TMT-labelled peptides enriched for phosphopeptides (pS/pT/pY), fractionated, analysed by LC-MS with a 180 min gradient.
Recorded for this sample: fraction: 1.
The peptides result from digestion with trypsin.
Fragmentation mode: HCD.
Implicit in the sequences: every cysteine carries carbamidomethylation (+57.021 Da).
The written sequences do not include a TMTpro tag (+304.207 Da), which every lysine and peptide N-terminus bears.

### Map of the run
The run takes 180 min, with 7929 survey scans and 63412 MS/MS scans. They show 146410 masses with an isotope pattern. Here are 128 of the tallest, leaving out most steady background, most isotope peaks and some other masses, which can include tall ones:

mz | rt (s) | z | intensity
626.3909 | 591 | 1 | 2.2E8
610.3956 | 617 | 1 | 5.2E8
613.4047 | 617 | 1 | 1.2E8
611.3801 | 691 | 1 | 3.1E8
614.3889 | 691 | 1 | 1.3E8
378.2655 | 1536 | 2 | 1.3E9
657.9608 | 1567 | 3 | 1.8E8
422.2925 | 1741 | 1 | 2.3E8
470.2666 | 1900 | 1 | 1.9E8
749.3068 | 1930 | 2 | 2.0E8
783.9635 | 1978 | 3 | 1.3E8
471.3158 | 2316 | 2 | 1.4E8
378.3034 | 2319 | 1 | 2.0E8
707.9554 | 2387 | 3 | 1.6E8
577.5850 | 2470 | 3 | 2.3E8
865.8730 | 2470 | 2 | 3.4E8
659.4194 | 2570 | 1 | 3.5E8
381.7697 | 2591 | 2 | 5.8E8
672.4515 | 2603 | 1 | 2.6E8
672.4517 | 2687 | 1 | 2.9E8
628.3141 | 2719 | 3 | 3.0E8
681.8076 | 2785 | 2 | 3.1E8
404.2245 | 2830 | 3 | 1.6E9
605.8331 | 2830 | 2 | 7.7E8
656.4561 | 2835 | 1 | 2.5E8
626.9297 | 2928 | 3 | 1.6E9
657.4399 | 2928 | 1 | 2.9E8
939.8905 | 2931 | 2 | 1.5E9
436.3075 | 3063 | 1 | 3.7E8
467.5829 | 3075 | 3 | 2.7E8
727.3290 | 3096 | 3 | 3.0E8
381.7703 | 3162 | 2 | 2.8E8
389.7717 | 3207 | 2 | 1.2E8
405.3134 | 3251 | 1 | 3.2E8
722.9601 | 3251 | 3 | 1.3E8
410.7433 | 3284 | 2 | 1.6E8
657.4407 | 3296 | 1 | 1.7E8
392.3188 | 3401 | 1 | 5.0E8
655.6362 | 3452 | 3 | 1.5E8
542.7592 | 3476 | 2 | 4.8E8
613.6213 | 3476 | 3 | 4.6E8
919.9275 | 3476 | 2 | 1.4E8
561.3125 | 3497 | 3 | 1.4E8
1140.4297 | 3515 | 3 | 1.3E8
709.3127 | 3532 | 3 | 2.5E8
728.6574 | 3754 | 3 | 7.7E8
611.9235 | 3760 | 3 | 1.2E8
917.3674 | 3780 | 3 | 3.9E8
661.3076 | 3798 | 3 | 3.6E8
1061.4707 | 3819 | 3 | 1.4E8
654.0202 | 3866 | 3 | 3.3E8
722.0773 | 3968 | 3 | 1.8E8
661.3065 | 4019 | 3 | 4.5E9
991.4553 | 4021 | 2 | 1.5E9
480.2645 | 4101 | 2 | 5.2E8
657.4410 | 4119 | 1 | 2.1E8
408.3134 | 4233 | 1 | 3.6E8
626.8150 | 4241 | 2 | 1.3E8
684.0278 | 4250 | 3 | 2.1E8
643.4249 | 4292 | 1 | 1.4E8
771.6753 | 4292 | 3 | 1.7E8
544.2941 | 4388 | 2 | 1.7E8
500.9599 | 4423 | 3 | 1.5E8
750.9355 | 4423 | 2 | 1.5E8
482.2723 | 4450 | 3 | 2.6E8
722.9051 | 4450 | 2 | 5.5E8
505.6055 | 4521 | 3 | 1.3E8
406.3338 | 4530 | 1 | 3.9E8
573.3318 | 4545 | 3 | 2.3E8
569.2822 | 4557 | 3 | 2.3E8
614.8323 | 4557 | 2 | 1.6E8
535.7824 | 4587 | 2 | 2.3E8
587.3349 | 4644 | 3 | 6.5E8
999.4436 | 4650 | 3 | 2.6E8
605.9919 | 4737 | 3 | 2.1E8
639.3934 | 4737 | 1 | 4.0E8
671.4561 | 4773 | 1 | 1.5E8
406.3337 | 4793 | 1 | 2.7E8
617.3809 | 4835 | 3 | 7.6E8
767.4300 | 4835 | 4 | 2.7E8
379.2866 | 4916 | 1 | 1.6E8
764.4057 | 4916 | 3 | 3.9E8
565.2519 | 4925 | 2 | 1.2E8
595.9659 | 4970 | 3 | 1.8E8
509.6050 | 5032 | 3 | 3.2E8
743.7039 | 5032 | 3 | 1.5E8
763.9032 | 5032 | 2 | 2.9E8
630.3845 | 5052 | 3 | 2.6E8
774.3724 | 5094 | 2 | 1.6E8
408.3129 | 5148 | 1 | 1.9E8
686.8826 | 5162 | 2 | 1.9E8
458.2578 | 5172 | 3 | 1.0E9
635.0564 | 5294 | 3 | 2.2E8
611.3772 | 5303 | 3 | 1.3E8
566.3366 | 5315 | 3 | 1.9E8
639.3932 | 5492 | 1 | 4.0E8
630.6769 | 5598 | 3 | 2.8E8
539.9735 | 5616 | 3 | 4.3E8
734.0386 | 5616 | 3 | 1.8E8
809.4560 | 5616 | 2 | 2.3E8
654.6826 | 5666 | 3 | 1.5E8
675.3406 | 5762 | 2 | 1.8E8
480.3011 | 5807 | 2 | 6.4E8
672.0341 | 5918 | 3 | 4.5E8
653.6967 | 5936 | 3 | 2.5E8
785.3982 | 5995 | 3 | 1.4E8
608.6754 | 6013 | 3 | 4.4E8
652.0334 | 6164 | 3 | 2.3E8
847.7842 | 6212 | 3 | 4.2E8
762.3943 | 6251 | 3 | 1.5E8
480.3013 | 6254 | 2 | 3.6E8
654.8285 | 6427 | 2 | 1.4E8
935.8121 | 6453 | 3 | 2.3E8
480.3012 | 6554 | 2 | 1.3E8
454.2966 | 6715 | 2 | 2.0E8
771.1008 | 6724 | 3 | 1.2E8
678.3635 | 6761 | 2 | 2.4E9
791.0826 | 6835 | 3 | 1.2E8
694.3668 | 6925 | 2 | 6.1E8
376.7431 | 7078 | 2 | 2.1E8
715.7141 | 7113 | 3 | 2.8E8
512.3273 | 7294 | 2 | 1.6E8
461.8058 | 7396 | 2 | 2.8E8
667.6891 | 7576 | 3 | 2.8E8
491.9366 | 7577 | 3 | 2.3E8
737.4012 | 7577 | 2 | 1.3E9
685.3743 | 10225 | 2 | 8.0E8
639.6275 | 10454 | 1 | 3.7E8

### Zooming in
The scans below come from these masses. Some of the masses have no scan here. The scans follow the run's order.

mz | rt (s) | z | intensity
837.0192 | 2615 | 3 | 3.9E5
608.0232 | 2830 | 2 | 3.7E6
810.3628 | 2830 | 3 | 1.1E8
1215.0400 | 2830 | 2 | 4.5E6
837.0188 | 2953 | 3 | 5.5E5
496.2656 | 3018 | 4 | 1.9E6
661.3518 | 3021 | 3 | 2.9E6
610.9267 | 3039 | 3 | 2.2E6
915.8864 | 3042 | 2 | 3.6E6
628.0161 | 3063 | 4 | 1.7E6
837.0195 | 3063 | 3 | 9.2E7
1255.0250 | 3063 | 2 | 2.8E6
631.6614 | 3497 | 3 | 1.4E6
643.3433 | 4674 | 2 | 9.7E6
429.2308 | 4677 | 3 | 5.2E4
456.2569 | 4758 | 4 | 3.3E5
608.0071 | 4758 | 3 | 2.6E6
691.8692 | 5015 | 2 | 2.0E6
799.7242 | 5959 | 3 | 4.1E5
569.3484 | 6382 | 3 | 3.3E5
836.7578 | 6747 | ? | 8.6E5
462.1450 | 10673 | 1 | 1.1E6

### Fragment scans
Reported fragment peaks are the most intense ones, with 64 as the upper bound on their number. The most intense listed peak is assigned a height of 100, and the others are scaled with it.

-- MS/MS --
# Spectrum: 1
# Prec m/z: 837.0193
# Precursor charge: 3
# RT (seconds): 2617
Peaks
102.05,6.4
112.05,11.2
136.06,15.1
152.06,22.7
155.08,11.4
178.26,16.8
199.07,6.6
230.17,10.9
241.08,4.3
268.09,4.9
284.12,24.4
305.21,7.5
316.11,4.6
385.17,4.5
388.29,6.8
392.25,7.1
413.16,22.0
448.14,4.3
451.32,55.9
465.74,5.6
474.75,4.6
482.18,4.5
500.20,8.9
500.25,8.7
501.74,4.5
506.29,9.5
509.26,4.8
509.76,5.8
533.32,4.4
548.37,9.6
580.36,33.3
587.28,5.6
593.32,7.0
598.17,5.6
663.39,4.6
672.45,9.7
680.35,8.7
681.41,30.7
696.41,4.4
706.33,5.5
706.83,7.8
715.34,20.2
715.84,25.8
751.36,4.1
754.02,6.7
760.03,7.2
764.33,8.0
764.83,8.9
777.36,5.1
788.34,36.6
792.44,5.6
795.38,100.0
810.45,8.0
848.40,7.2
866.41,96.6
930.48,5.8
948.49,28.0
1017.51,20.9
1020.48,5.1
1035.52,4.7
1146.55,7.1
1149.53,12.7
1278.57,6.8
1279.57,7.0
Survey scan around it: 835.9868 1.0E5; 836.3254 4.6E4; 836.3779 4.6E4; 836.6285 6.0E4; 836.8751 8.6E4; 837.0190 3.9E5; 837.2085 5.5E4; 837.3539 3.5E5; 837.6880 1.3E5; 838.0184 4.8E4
Ranking: {"SNSSDAPGEESS[Phospho]S[Phospho]ETEK": "40%", "SNSSDAPGEES[Phospho]SS[Phospho]ETEK": "30%", "SNSSDAPGEES[Phospho]S[Phospho]SETEK": "30%"}
Annotated peaks under the best match:
b5: 795.38
b6: 866.41
y1: 451.32
y2: 580.36
y3: 681.41
int DAP: 284.12
int PGEE: 413.16
b9: 1149.53
int PG: 155.08
b2: 506.29
int PGEES: 500.20
b4: 680.35
y4: 810.45
intact tag: 305.21
b6-H2O: 848.40
b1: 392.25
b10 isotope: 1279.57
b3: 593.32
b10: 1278.57
immonium E: 102.05
y4-H2O: 792.44
b5-H2O: 777.36
b8: 1020.48
int GEE: 316.11
y3-H2O: 663.39

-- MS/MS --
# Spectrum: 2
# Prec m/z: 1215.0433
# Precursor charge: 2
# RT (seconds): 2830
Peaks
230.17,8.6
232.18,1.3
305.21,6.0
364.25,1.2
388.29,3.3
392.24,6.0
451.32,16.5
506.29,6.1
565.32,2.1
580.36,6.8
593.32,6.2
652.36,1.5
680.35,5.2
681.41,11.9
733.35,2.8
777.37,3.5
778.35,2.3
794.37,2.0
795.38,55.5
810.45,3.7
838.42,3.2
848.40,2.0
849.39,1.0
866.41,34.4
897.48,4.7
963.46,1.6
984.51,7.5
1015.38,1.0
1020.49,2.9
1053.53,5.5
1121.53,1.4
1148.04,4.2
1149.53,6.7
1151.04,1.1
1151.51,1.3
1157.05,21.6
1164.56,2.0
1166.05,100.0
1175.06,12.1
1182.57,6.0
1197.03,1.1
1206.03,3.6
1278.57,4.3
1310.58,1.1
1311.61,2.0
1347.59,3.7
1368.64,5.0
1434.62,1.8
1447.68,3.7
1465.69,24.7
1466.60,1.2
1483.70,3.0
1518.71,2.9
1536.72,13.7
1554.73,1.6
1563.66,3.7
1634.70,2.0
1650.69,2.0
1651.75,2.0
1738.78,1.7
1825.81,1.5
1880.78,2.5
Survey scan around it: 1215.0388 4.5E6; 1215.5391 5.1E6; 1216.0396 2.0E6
Ranking: {"SNSSDAPGEES[Phospho]SSETEK": "98%"}
Annotated peaks:
prec-H3PO4++: 1166.05
b5: 795.38
b6: 866.41
y11-H3PO4: 1465.69
y1: 451.32
y12-H3PO4: 1536.72
y3: 681.41
y6: 984.51
y2: 580.36
b9: 1149.53
b3: 593.32
b2: 506.29
b1: 392.24
intact tag: 305.21
y8-H3PO4: 1182.57
y7-H3PO4: 1053.53
b4: 680.35
y10-H3PO4: 1368.64
y5: 897.48
b10: 1278.57
b11-H3PO4: 1347.59
y11: 1563.66
y4: 810.45
prec-H2O++: 1206.03
b5-H2O: 777.37
a6: 838.42
b8: 1020.49
y11-H3PO4++: 733.35
b16-H3PO4: 1880.78
b5-NH3: 778.35
a3: 565.32
y9-H3PO4: 1311.61
y13-H3PO4: 1651.75
b14-H3PO4: 1650.69
y12: 1634.70
b6-H2O: 848.40
b12-H3PO4: 1434.62
y14-H3PO4: 1738.78
b7: 963.46
y15-H3PO4: 1825.81
a4: 652.36
a9: 1121.53
y7: 1151.51
y10: 1466.60
a1: 364.25
b6-NH3: 849.39

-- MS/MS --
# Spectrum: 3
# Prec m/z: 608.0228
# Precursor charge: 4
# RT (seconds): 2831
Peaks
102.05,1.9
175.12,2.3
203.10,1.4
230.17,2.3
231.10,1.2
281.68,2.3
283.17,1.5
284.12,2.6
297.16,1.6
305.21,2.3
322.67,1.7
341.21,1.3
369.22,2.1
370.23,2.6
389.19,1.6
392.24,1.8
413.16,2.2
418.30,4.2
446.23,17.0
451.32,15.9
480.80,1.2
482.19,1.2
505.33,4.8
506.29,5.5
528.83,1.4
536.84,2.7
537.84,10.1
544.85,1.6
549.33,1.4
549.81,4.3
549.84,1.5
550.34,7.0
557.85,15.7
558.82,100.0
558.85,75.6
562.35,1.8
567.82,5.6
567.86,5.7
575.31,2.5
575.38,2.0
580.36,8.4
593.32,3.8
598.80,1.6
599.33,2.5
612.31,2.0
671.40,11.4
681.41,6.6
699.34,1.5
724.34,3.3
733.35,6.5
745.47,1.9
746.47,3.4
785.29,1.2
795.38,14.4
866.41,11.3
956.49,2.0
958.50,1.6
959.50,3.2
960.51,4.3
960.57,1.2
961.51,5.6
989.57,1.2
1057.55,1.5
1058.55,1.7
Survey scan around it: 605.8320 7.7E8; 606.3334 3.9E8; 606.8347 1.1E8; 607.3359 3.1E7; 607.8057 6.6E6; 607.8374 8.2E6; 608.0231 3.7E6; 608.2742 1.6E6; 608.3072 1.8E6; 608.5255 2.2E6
Ranking: {"SNSSDAPGEES[Phospho]SSETEK": "35%", "SNSSDAPGEESS[Phospho]SETEK": "35%", "SNSSDAPGEESSS[Phospho]ETEK": "30%"}
Annotated peaks under the best match:
y1: 451.32
b5: 795.38
b6: 866.41
y2: 580.36
y3: 681.41
y11-H3PO4++: 733.35
b2: 506.29
b3: 593.32
b3-H2O: 575.31
intact tag: 305.21
y2-H2O++: 281.68
immonium E: 102.05
y2-H2O: 562.35
b1: 392.24
y3++: 341.21

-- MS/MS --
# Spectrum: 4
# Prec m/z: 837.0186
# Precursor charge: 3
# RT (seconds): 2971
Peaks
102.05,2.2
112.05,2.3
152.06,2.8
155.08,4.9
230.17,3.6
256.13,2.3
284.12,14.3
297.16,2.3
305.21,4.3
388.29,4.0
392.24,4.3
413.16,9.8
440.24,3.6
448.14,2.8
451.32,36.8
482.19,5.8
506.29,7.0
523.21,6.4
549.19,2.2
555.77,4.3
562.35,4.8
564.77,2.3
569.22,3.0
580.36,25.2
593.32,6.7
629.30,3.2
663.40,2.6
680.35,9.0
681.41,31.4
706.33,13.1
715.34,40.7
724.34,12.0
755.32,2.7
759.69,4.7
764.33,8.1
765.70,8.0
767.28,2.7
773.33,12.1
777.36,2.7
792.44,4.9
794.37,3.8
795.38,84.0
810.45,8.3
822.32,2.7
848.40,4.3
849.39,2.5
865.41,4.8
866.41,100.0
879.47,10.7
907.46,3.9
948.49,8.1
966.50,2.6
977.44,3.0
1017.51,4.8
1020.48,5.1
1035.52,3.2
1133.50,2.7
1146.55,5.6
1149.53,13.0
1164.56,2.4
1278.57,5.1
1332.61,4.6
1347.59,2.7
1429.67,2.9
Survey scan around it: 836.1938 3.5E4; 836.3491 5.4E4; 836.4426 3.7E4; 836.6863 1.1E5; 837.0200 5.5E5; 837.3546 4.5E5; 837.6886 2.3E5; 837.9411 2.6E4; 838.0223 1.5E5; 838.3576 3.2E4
Relative to scan 2, the neutral mass is about 79.96 Da heavier. Recurring here: scan 2's b6, b8, b9, b10, y1, y2, y3 and y4. Moved by the same mass: that scan's y5 to 977.44.
Ranking: {"SNSSDAPGEES[Phospho]SS[Phospho]ETEK": "90%", "SNSSDAPGEESS[Phospho]S[Phospho]ETEK": "10%"}
Annotated peaks under the best match:
b6: 866.41
b5: 795.38
y1: 451.32
y3: 681.41
y2: 580.36
int DAP: 284.12
b9: 1149.53
y11-H3PO4++: 773.33
y5-H3PO4: 879.47
int PGEE: 413.16
b4: 680.35
y4: 810.45
b2: 506.29
b3: 593.32
b8: 1020.48
b10: 1278.57
int PG: 155.08
y4-H2O: 792.44
y2-H2O: 562.35
b6-H2O: 848.40
intact tag: 305.21
b1: 392.24
y5-H3PO4++: 440.24
y5: 977.44
b11-H3PO4: 1347.59
y11++: 822.32
b5-H2O: 777.36
y7-H3PO4: 1133.50
y3-H2O: 663.40
y6-H3PO4: 966.50
b6-NH3: 849.39
immonium E: 102.05

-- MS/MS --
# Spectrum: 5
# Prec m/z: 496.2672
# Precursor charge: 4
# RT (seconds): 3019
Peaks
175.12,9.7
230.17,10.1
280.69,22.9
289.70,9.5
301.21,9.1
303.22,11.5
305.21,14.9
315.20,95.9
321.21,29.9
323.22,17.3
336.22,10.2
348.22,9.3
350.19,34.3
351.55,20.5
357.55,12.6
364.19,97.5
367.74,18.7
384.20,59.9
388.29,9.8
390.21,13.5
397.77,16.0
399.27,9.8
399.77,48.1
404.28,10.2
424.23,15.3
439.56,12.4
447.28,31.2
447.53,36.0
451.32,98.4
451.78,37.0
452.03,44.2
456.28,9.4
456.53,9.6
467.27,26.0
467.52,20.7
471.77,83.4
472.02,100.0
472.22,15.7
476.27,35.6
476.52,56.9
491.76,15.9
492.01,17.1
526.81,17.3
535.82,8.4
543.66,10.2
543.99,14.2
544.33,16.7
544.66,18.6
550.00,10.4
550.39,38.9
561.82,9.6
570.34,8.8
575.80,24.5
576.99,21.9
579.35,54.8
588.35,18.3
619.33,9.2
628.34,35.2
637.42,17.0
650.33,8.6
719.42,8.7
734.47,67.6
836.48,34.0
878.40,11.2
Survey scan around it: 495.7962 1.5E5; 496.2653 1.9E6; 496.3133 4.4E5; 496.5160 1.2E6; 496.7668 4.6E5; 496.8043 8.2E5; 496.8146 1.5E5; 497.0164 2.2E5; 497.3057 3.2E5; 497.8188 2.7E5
Ranking: {"VRS[Phospho]PTRS[Phospho]PSVK": "90%", "VRS[Phospho]PT[Phospho]RSPSVK": "5%"}
Annotated peaks under the best match:
prec-H3PO4++++ isotope: 472.02
y1: 451.32
b3++: 364.19
b3-H3PO4++: 315.20
prec-H3PO4++++: 471.77
y4: 734.47
y8-H3PO4++: 579.35
y2: 550.39
y8++: 628.34
b7-H3PO4++: 575.80
b2++: 280.69
y4++: 367.74
prec-NH3++++: 492.01
y3: 637.42
prec-H2O++++: 491.76
intact tag: 305.21
b1: 404.28
y8-H2O++: 619.33

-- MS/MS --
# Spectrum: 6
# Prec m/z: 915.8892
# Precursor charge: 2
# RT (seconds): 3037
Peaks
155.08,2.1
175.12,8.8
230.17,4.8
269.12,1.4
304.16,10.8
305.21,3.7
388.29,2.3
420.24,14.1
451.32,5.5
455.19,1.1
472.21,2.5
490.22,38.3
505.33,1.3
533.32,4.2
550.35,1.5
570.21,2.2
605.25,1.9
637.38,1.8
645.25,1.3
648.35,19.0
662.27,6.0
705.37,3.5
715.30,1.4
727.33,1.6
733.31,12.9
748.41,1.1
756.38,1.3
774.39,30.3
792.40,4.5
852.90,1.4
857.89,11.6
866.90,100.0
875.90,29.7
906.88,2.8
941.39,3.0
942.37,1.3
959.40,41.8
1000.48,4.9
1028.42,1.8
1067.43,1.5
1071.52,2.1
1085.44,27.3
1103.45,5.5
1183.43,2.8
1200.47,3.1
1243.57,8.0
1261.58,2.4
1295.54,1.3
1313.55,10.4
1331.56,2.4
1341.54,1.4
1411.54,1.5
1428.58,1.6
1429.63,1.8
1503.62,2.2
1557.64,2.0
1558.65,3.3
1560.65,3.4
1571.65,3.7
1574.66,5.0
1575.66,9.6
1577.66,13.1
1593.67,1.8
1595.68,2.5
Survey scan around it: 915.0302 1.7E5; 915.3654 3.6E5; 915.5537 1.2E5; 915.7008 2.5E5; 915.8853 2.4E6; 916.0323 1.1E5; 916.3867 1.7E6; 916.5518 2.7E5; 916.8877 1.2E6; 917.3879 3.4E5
Ranking: {"DLDGS[Phospho]PEAGDGEER": "99%"}
Annotated peaks:
prec-H3PO4++: 866.90
y9: 959.40
y4: 490.22
b5-H3PO4: 774.39
y11-H3PO4: 1085.44
b3: 648.35
b1: 420.24
y7: 733.31
y2: 304.16
y13-H3PO4: 1313.55
y1: 175.12
b10-H3PO4: 1243.57
y6: 662.27
b7-H3PO4: 1000.48
b2: 533.32
intact tag: 305.21
b4: 705.37
y12-H3PO4: 1200.47
y9-H2O: 941.39
y11: 1183.43
prec-H2O++: 906.88
y4-H2O: 472.21
b8-H3PO4: 1071.52
y5: 605.25
b12-H3PO4: 1429.63
y10-H3PO4: 1028.42
y13: 1411.54
b10: 1341.54
y7-H2O: 715.30
y9-NH3: 942.37
y6-NH3: 645.25
a2: 505.33

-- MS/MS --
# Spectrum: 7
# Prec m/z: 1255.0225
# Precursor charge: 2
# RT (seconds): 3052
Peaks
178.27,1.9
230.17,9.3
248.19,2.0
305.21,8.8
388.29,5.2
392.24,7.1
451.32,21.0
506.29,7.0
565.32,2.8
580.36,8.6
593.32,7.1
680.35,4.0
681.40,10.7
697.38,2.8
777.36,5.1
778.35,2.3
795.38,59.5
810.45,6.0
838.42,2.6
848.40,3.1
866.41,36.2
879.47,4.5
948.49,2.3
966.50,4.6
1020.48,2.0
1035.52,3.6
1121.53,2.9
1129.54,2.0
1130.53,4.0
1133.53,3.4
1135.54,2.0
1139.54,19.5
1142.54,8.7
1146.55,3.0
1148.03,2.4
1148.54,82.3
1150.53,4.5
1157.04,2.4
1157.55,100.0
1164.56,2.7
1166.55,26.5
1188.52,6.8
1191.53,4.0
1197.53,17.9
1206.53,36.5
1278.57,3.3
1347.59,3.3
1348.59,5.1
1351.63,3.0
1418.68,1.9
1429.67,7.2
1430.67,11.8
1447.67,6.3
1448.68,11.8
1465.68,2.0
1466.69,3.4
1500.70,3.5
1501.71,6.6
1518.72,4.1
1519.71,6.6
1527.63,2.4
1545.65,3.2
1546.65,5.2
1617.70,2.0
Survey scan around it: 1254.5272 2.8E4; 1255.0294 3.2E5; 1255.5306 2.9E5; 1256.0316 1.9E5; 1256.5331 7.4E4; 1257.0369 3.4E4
The same neutral mass as scan 4, at another charge. The peaks in common include scan 4's b5, b6, b8, b10, y1, y2, y3 and y4.
Ranking: {"SNSSDAPGEES[Phospho]SS[Phospho]ETEK": "85%", "SNSSDAPGEES[Phospho]S[Phospho]SETEK": "15%"}
Annotated peaks under the best match:
b5: 795.38
b6: 866.41
y1: 451.32
y3: 681.40
intact tag: 305.21
y2: 580.36
b1: 392.24
b3: 593.32
b2: 506.29
y4: 810.45
y11-H3PO4 isotope: 1546.65
b11-H3PO4 isotope: 1348.59
b5-H2O: 777.36
y6-H3PO4: 966.50
y5-H3PO4: 879.47
b4: 680.35
b10: 1278.57
b11-H3PO4: 1347.59
y11-H3PO4: 1545.65
b6-H2O: 848.40
a3: 565.32
a6: 838.42
b5-NH3: 778.35
b8: 1020.48

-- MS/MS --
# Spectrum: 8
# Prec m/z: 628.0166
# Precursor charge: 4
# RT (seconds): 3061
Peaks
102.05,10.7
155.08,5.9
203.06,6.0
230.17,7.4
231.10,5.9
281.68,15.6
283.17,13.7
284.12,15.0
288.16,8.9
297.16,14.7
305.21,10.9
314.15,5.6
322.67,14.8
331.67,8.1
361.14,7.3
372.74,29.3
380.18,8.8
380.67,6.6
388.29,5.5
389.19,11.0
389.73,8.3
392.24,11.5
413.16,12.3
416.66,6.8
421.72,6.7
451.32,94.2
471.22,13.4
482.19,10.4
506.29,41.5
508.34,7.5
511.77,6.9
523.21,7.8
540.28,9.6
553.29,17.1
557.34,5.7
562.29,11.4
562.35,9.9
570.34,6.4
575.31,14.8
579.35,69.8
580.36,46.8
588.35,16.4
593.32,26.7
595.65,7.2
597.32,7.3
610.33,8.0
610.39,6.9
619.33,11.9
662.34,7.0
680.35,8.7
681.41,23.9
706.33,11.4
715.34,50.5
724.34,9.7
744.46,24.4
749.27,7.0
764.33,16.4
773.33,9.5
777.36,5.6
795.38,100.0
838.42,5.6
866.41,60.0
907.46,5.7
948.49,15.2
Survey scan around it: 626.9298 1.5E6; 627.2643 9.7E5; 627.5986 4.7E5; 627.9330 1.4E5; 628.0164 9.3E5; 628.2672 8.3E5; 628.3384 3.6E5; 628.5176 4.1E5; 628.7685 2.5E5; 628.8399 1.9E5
Ranking: {"SNSSDAPGEES[Phospho]S[Phospho]SETEK": "35%", "SNSSDAPGEESS[Phospho]S[Phospho]ETEK": "35%", "SNSSDAPGEES[Phospho]SS[Phospho]ETEK": "25%"}
Annotated peaks under the best match:
b5: 795.38
y1: 451.32
b6: 866.41
y2: 580.36
b2: 506.29
b3: 593.32
y3: 681.41
y2-H2O++: 281.68
int DAP: 284.12
b3-H2O: 575.31
int PGEE: 413.16
b1: 392.24
intact tag: 305.21
immonium E: 102.05
y2-H2O: 562.35
y11-H3PO4++: 773.33
b4: 680.35
b4-H2O: 662.34
int SD: 203.06
int ET: 231.10
int PG: 155.08
b5-H2O: 777.36
a6: 838.42

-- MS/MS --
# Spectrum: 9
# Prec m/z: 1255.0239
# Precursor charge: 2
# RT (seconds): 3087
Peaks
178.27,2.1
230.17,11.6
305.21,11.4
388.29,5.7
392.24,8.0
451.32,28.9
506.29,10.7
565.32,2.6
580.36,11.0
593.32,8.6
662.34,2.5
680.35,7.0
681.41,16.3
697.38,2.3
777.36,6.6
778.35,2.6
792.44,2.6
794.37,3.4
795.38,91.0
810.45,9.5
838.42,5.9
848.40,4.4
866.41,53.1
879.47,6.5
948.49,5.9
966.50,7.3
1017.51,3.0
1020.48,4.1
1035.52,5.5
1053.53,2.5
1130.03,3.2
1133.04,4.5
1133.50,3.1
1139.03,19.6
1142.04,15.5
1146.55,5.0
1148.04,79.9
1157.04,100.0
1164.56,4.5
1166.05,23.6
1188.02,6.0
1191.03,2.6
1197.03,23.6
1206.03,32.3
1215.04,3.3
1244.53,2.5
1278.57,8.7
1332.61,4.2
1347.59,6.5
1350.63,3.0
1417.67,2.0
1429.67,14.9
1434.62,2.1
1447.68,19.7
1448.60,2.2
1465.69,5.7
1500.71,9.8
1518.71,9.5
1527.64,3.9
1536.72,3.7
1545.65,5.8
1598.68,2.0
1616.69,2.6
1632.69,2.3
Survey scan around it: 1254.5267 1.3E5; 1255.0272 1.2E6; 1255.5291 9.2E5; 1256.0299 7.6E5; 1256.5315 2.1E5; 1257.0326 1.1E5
Same neutral mass as scan 4, at another charge, but 2 min later. Recurring here: that scan's b5, b6, b8, b10, y1, y2, y3 and y4.
Ranking: {"SNSSDAPGEES[Phospho]SS[Phospho]ETEK": "95%"}
Annotated peaks:
b5: 795.38
b6: 866.41
prec-H3PO4++: 1206.03
y1: 451.32
y3: 681.41
intact tag: 305.21
y2: 580.36
b2: 506.29
y4: 810.45
b10: 1278.57
b3: 593.32
b1: 392.24
y6-H3PO4: 966.50
b4: 680.35
b5-H2O: 777.36
y5-H3PO4: 879.47
b11-H3PO4: 1347.59
a6: 838.42
y11-H3PO4: 1545.65
b6-H2O: 848.40
b8: 1020.48
y7-H3PO4: 1133.50
y12-H3PO4: 1616.69
b5-NH3: 778.35
y4-H2O: 792.44
a3: 565.32
b4-H2O: 662.34
y10-H3PO4: 1448.60
b12-H3PO4: 1434.62

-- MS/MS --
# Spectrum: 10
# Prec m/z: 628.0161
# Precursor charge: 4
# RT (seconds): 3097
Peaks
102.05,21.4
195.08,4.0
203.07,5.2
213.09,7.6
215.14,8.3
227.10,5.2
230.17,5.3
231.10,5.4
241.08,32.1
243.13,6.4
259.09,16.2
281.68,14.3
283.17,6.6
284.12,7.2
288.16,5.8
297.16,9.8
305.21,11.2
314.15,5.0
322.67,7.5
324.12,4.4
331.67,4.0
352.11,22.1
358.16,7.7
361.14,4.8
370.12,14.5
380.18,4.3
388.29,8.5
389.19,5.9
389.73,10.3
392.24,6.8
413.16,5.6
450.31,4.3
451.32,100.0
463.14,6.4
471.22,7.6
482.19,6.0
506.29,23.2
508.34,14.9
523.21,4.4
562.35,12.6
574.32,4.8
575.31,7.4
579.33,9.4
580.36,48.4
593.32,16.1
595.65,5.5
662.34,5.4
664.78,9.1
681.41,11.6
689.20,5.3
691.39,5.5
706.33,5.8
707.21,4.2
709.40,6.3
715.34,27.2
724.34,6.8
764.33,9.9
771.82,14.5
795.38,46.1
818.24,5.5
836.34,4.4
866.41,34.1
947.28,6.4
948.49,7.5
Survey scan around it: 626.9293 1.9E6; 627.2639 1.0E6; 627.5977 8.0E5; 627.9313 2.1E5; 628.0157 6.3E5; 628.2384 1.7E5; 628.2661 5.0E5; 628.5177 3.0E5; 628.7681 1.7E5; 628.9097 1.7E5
Ranking: {"SNSSDAPGEES[Phospho]S[Phospho]SETEK": "35%", "SNSSDAPGEESS[Phospho]S[Phospho]ETEK": "30%", "SNSSDAPGEES[Phospho]SS[Phospho]ETEK": "25%"}
Annotated peaks under the best match:
y1: 451.32
y2: 580.36
b5: 795.38
b6: 866.41
int EE-H2O: 241.08
b2: 506.29
immonium E: 102.05
int EE: 259.09
b3: 593.32
y2-H2O++: 281.68
y2-H2O: 562.35
y3: 681.41
intact tag: 305.21
int ET-H2O: 213.09
b3-H2O: 575.31
int DAP: 284.12
b1: 392.24
int PGEE: 413.16
int ET: 231.10
b4-H2O: 662.34
int SD: 203.07

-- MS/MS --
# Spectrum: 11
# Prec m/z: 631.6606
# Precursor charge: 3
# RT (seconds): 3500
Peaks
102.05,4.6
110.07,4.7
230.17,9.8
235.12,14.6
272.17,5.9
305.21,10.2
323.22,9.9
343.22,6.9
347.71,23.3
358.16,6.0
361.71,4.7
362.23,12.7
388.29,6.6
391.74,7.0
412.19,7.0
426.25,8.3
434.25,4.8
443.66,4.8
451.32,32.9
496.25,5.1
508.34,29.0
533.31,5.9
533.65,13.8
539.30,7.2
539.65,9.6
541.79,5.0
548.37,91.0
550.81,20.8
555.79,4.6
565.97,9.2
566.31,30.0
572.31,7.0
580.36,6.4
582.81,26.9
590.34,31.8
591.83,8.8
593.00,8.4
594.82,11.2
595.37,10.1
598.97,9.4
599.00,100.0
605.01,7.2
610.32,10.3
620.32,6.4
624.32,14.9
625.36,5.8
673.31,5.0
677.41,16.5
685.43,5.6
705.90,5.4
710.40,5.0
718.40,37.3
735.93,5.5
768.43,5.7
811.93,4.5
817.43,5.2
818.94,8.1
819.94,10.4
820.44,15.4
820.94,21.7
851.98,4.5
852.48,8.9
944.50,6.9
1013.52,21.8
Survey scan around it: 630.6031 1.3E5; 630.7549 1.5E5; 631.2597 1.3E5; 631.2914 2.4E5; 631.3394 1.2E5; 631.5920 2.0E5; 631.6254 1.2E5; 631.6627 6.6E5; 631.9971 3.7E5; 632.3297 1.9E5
Ranking: {"GLDQPES[Phospho]PHPK": "99%"}
Annotated peaks:
prec-H3PO4+++: 599.00
y2: 548.37
b4: 718.40
y1: 451.32
b3: 590.34
b7-H3PO4: 1013.52
b9-H3PO4++: 624.32
int PH: 235.12
b1: 362.23
intact tag: 305.21
y5-H3PO4++: 426.25
y7-H3PO4++: 539.30
y4++: 391.74
y3++: 343.22
b6: 944.50
y3: 685.43
b9++: 673.31
immonium H: 110.07
immonium E: 102.05

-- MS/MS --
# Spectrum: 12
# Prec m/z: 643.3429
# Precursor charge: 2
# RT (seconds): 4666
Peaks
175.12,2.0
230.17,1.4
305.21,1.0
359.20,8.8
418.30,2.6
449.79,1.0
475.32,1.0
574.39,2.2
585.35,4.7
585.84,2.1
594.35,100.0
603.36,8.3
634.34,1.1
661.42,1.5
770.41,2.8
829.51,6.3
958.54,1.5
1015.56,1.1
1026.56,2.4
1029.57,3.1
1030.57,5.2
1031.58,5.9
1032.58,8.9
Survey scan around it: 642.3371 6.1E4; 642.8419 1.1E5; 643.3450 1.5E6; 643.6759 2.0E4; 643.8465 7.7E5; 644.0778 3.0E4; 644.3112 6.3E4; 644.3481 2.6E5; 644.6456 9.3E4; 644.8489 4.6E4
Ranking: {"LGVSVS[Phospho]PSR": "95%"}
Annotated peaks:
prec-H3PO4++: 594.35
y3: 359.20
b6-H3PO4: 829.51
y8-H3PO4: 770.41
b1: 418.30
b3: 574.39
y1: 175.12
b4: 661.42
prec-H2O++: 634.34
intact tag: 305.21
b2: 475.32

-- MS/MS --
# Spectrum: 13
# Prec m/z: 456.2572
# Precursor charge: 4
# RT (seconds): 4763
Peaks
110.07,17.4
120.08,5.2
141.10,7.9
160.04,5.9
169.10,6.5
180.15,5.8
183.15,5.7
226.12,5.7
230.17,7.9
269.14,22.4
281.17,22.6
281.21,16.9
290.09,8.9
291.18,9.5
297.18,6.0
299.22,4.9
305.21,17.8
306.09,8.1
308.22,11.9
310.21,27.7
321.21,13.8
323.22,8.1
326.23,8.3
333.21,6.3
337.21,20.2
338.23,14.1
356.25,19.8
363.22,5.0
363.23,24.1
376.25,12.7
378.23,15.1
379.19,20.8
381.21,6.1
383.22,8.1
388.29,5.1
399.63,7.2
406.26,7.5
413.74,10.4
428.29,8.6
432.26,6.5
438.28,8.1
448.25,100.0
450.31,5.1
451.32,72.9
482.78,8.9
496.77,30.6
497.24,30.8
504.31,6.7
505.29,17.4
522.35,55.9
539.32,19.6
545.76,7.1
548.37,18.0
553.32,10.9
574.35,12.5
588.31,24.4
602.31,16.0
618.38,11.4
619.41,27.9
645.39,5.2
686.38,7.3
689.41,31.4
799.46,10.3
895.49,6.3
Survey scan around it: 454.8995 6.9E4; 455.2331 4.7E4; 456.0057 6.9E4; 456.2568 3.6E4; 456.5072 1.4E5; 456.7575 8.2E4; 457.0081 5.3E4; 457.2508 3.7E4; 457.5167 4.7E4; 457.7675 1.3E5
Ranking: {"AELAHS[Phospho]PLPAK": "99%"}
Annotated peaks:
b6-H3PO4++: 448.25
y1: 451.32
y2: 522.35
b4: 689.41
b6++: 497.24
b7-H3PO4++: 496.77
y3: 619.41
y3++: 310.21
intact tag: 305.21
immonium H: 110.07
b2: 505.29
b8++: 602.31
b1: 376.25
b3: 618.38
b8-H3PO4++: 553.32
b5++: 413.74
int PA-CO: 141.10
b7++: 545.76
int PA: 169.10
b6-H3PO4: 895.49

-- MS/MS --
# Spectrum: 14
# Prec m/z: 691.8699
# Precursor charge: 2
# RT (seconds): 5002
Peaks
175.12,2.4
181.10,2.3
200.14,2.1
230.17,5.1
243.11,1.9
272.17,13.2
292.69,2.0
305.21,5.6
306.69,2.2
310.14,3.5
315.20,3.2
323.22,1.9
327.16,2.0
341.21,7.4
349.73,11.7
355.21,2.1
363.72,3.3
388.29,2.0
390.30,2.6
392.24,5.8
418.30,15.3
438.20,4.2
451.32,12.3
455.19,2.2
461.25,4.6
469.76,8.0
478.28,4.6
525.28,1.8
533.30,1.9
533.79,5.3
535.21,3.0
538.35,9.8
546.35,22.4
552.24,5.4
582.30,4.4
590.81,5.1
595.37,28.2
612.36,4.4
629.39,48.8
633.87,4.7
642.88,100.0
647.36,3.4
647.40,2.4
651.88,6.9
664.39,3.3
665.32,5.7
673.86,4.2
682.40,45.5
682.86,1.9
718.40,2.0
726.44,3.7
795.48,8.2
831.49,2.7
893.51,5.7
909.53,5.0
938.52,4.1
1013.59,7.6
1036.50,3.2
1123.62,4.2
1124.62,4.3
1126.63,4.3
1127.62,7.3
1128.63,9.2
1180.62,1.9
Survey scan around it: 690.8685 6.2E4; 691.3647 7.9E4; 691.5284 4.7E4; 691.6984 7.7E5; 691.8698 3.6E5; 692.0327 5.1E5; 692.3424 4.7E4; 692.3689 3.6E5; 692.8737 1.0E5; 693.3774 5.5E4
Ranking: {"SPATGILS[Phospho]PR": "70%"}
Annotated peaks:
prec-H3PO4++: 642.88
y2: 272.17
b8-H3PO4: 1013.59
b1: 392.24
y9-H3PO4: 893.51
intact tag: 305.21
b6: 831.49
y1: 175.12
int PATG: 327.16
b5: 718.40
prec-H2O++: 682.86

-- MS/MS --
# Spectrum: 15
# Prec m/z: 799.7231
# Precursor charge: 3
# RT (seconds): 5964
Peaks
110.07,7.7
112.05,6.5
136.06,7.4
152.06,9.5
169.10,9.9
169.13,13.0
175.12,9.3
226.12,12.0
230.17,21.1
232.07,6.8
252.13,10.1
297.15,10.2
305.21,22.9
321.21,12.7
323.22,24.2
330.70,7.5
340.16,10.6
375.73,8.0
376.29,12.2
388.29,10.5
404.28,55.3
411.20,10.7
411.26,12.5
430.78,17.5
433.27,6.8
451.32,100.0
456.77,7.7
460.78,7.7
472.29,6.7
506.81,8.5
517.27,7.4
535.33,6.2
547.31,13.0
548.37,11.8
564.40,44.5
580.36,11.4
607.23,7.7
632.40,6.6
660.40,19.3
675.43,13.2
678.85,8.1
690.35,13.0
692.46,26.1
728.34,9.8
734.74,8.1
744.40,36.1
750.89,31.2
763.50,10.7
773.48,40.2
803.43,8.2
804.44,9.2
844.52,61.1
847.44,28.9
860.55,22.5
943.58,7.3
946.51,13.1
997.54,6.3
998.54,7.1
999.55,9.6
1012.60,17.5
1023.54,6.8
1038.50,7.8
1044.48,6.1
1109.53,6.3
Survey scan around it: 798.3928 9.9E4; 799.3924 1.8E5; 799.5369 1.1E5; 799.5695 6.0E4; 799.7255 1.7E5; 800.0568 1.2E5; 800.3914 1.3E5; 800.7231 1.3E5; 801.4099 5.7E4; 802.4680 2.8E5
Ranking: {"VPCT[Phospho]PVACST[Phospho]PAQLK": "95%"}
Annotated peaks:
y1: 451.32
b1: 404.28
y2: 564.40
b4-H3PO4: 744.40
y3: 692.46
intact tag: 305.21
y5: 860.55
y5++: 430.78
y3-NH3: 675.43
a1: 376.29
y4: 763.50
int PAQ: 297.15
b6: 1038.50
y6-H3PO4: 943.58
y6-H3PO4++: 472.29
b7: 1109.53

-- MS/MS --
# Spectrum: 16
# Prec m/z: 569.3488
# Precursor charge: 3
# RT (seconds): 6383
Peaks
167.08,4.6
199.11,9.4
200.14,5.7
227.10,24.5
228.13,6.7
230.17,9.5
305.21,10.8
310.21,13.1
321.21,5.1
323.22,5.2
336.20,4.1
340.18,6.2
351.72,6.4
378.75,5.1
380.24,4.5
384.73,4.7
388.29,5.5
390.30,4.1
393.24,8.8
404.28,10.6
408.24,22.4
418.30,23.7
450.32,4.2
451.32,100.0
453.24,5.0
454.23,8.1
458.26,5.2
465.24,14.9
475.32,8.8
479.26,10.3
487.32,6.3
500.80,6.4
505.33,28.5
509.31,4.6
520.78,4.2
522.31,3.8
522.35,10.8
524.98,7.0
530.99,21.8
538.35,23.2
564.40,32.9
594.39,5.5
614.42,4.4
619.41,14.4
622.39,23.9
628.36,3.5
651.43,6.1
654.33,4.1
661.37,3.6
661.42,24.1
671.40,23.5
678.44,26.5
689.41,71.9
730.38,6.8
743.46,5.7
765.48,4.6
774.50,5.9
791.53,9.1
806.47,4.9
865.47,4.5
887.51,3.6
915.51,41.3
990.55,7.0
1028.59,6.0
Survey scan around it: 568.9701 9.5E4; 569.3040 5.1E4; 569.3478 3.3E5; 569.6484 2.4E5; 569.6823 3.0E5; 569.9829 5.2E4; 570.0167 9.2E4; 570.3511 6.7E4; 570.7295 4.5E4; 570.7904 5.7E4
Ranking: {"ISPSPELNLK": "99%"}
Annotated peaks:
y1: 451.32
b4: 689.41
b6: 915.51
y2: 564.40
b2: 505.33
y3: 678.44
int PE: 227.10
y3-NH3: 661.42
b1: 418.30
b4-H2O: 671.40
intact tag: 305.21
int PE-CO: 199.11
y4: 791.53
int PELN: 454.23
int LN: 228.13
y6-NH3++: 500.80
b2-H2O: 487.32
int PEL: 340.18
b7: 1028.59
y4-NH3: 774.50
int LN-CO: 200.14
y6++: 509.31
a1: 390.30
a6: 887.51

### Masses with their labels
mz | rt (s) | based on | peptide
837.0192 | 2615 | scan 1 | SNSSDAPGEESS[Phospho]S[Phospho]ETEK (site uncertain)
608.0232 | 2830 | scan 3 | SNSSDAPGEES[Phospho]SSETEK (site uncertain)
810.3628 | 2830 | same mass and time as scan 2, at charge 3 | SNSSDAPGEES[Phospho]SSETEK
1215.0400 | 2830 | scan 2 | SNSSDAPGEES[Phospho]SSETEK
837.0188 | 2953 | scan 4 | SNSSDAPGEES[Phospho]SS[Phospho]ETEK (site uncertain)
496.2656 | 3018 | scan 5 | VRS[Phospho]PTRS[Phospho]PSVK (site uncertain)
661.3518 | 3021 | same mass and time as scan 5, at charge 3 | VRS[Phospho]PTRS[Phospho]PSVK (site uncertain)
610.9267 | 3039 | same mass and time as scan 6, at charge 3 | DLDGS[Phospho]PEAGDGEER
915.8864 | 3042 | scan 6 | DLDGS[Phospho]PEAGDGEER
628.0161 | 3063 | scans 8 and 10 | SNSSDAPGEES[Phospho]S[Phospho]SETEK (site uncertain)
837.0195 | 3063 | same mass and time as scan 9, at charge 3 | SNSSDAPGEES[Phospho]SS[Phospho]ETEK
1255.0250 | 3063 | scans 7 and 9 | SNSSDAPGEES[Phospho]SS[Phospho]ETEK
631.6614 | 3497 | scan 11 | GLDQPES[Phospho]PHPK
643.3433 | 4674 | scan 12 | LGVSVS[Phospho]PSR
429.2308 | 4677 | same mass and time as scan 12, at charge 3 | LGVSVS[Phospho]PSR
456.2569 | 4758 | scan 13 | AELAHS[Phospho]PLPAK
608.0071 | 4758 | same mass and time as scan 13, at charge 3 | AELAHS[Phospho]PLPAK
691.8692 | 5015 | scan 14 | SPATGILS[Phospho]PR (uncertain)
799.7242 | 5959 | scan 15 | VPCT[Phospho]PVACST[Phospho]PAQLK
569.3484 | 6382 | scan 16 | ISPSPELNLK
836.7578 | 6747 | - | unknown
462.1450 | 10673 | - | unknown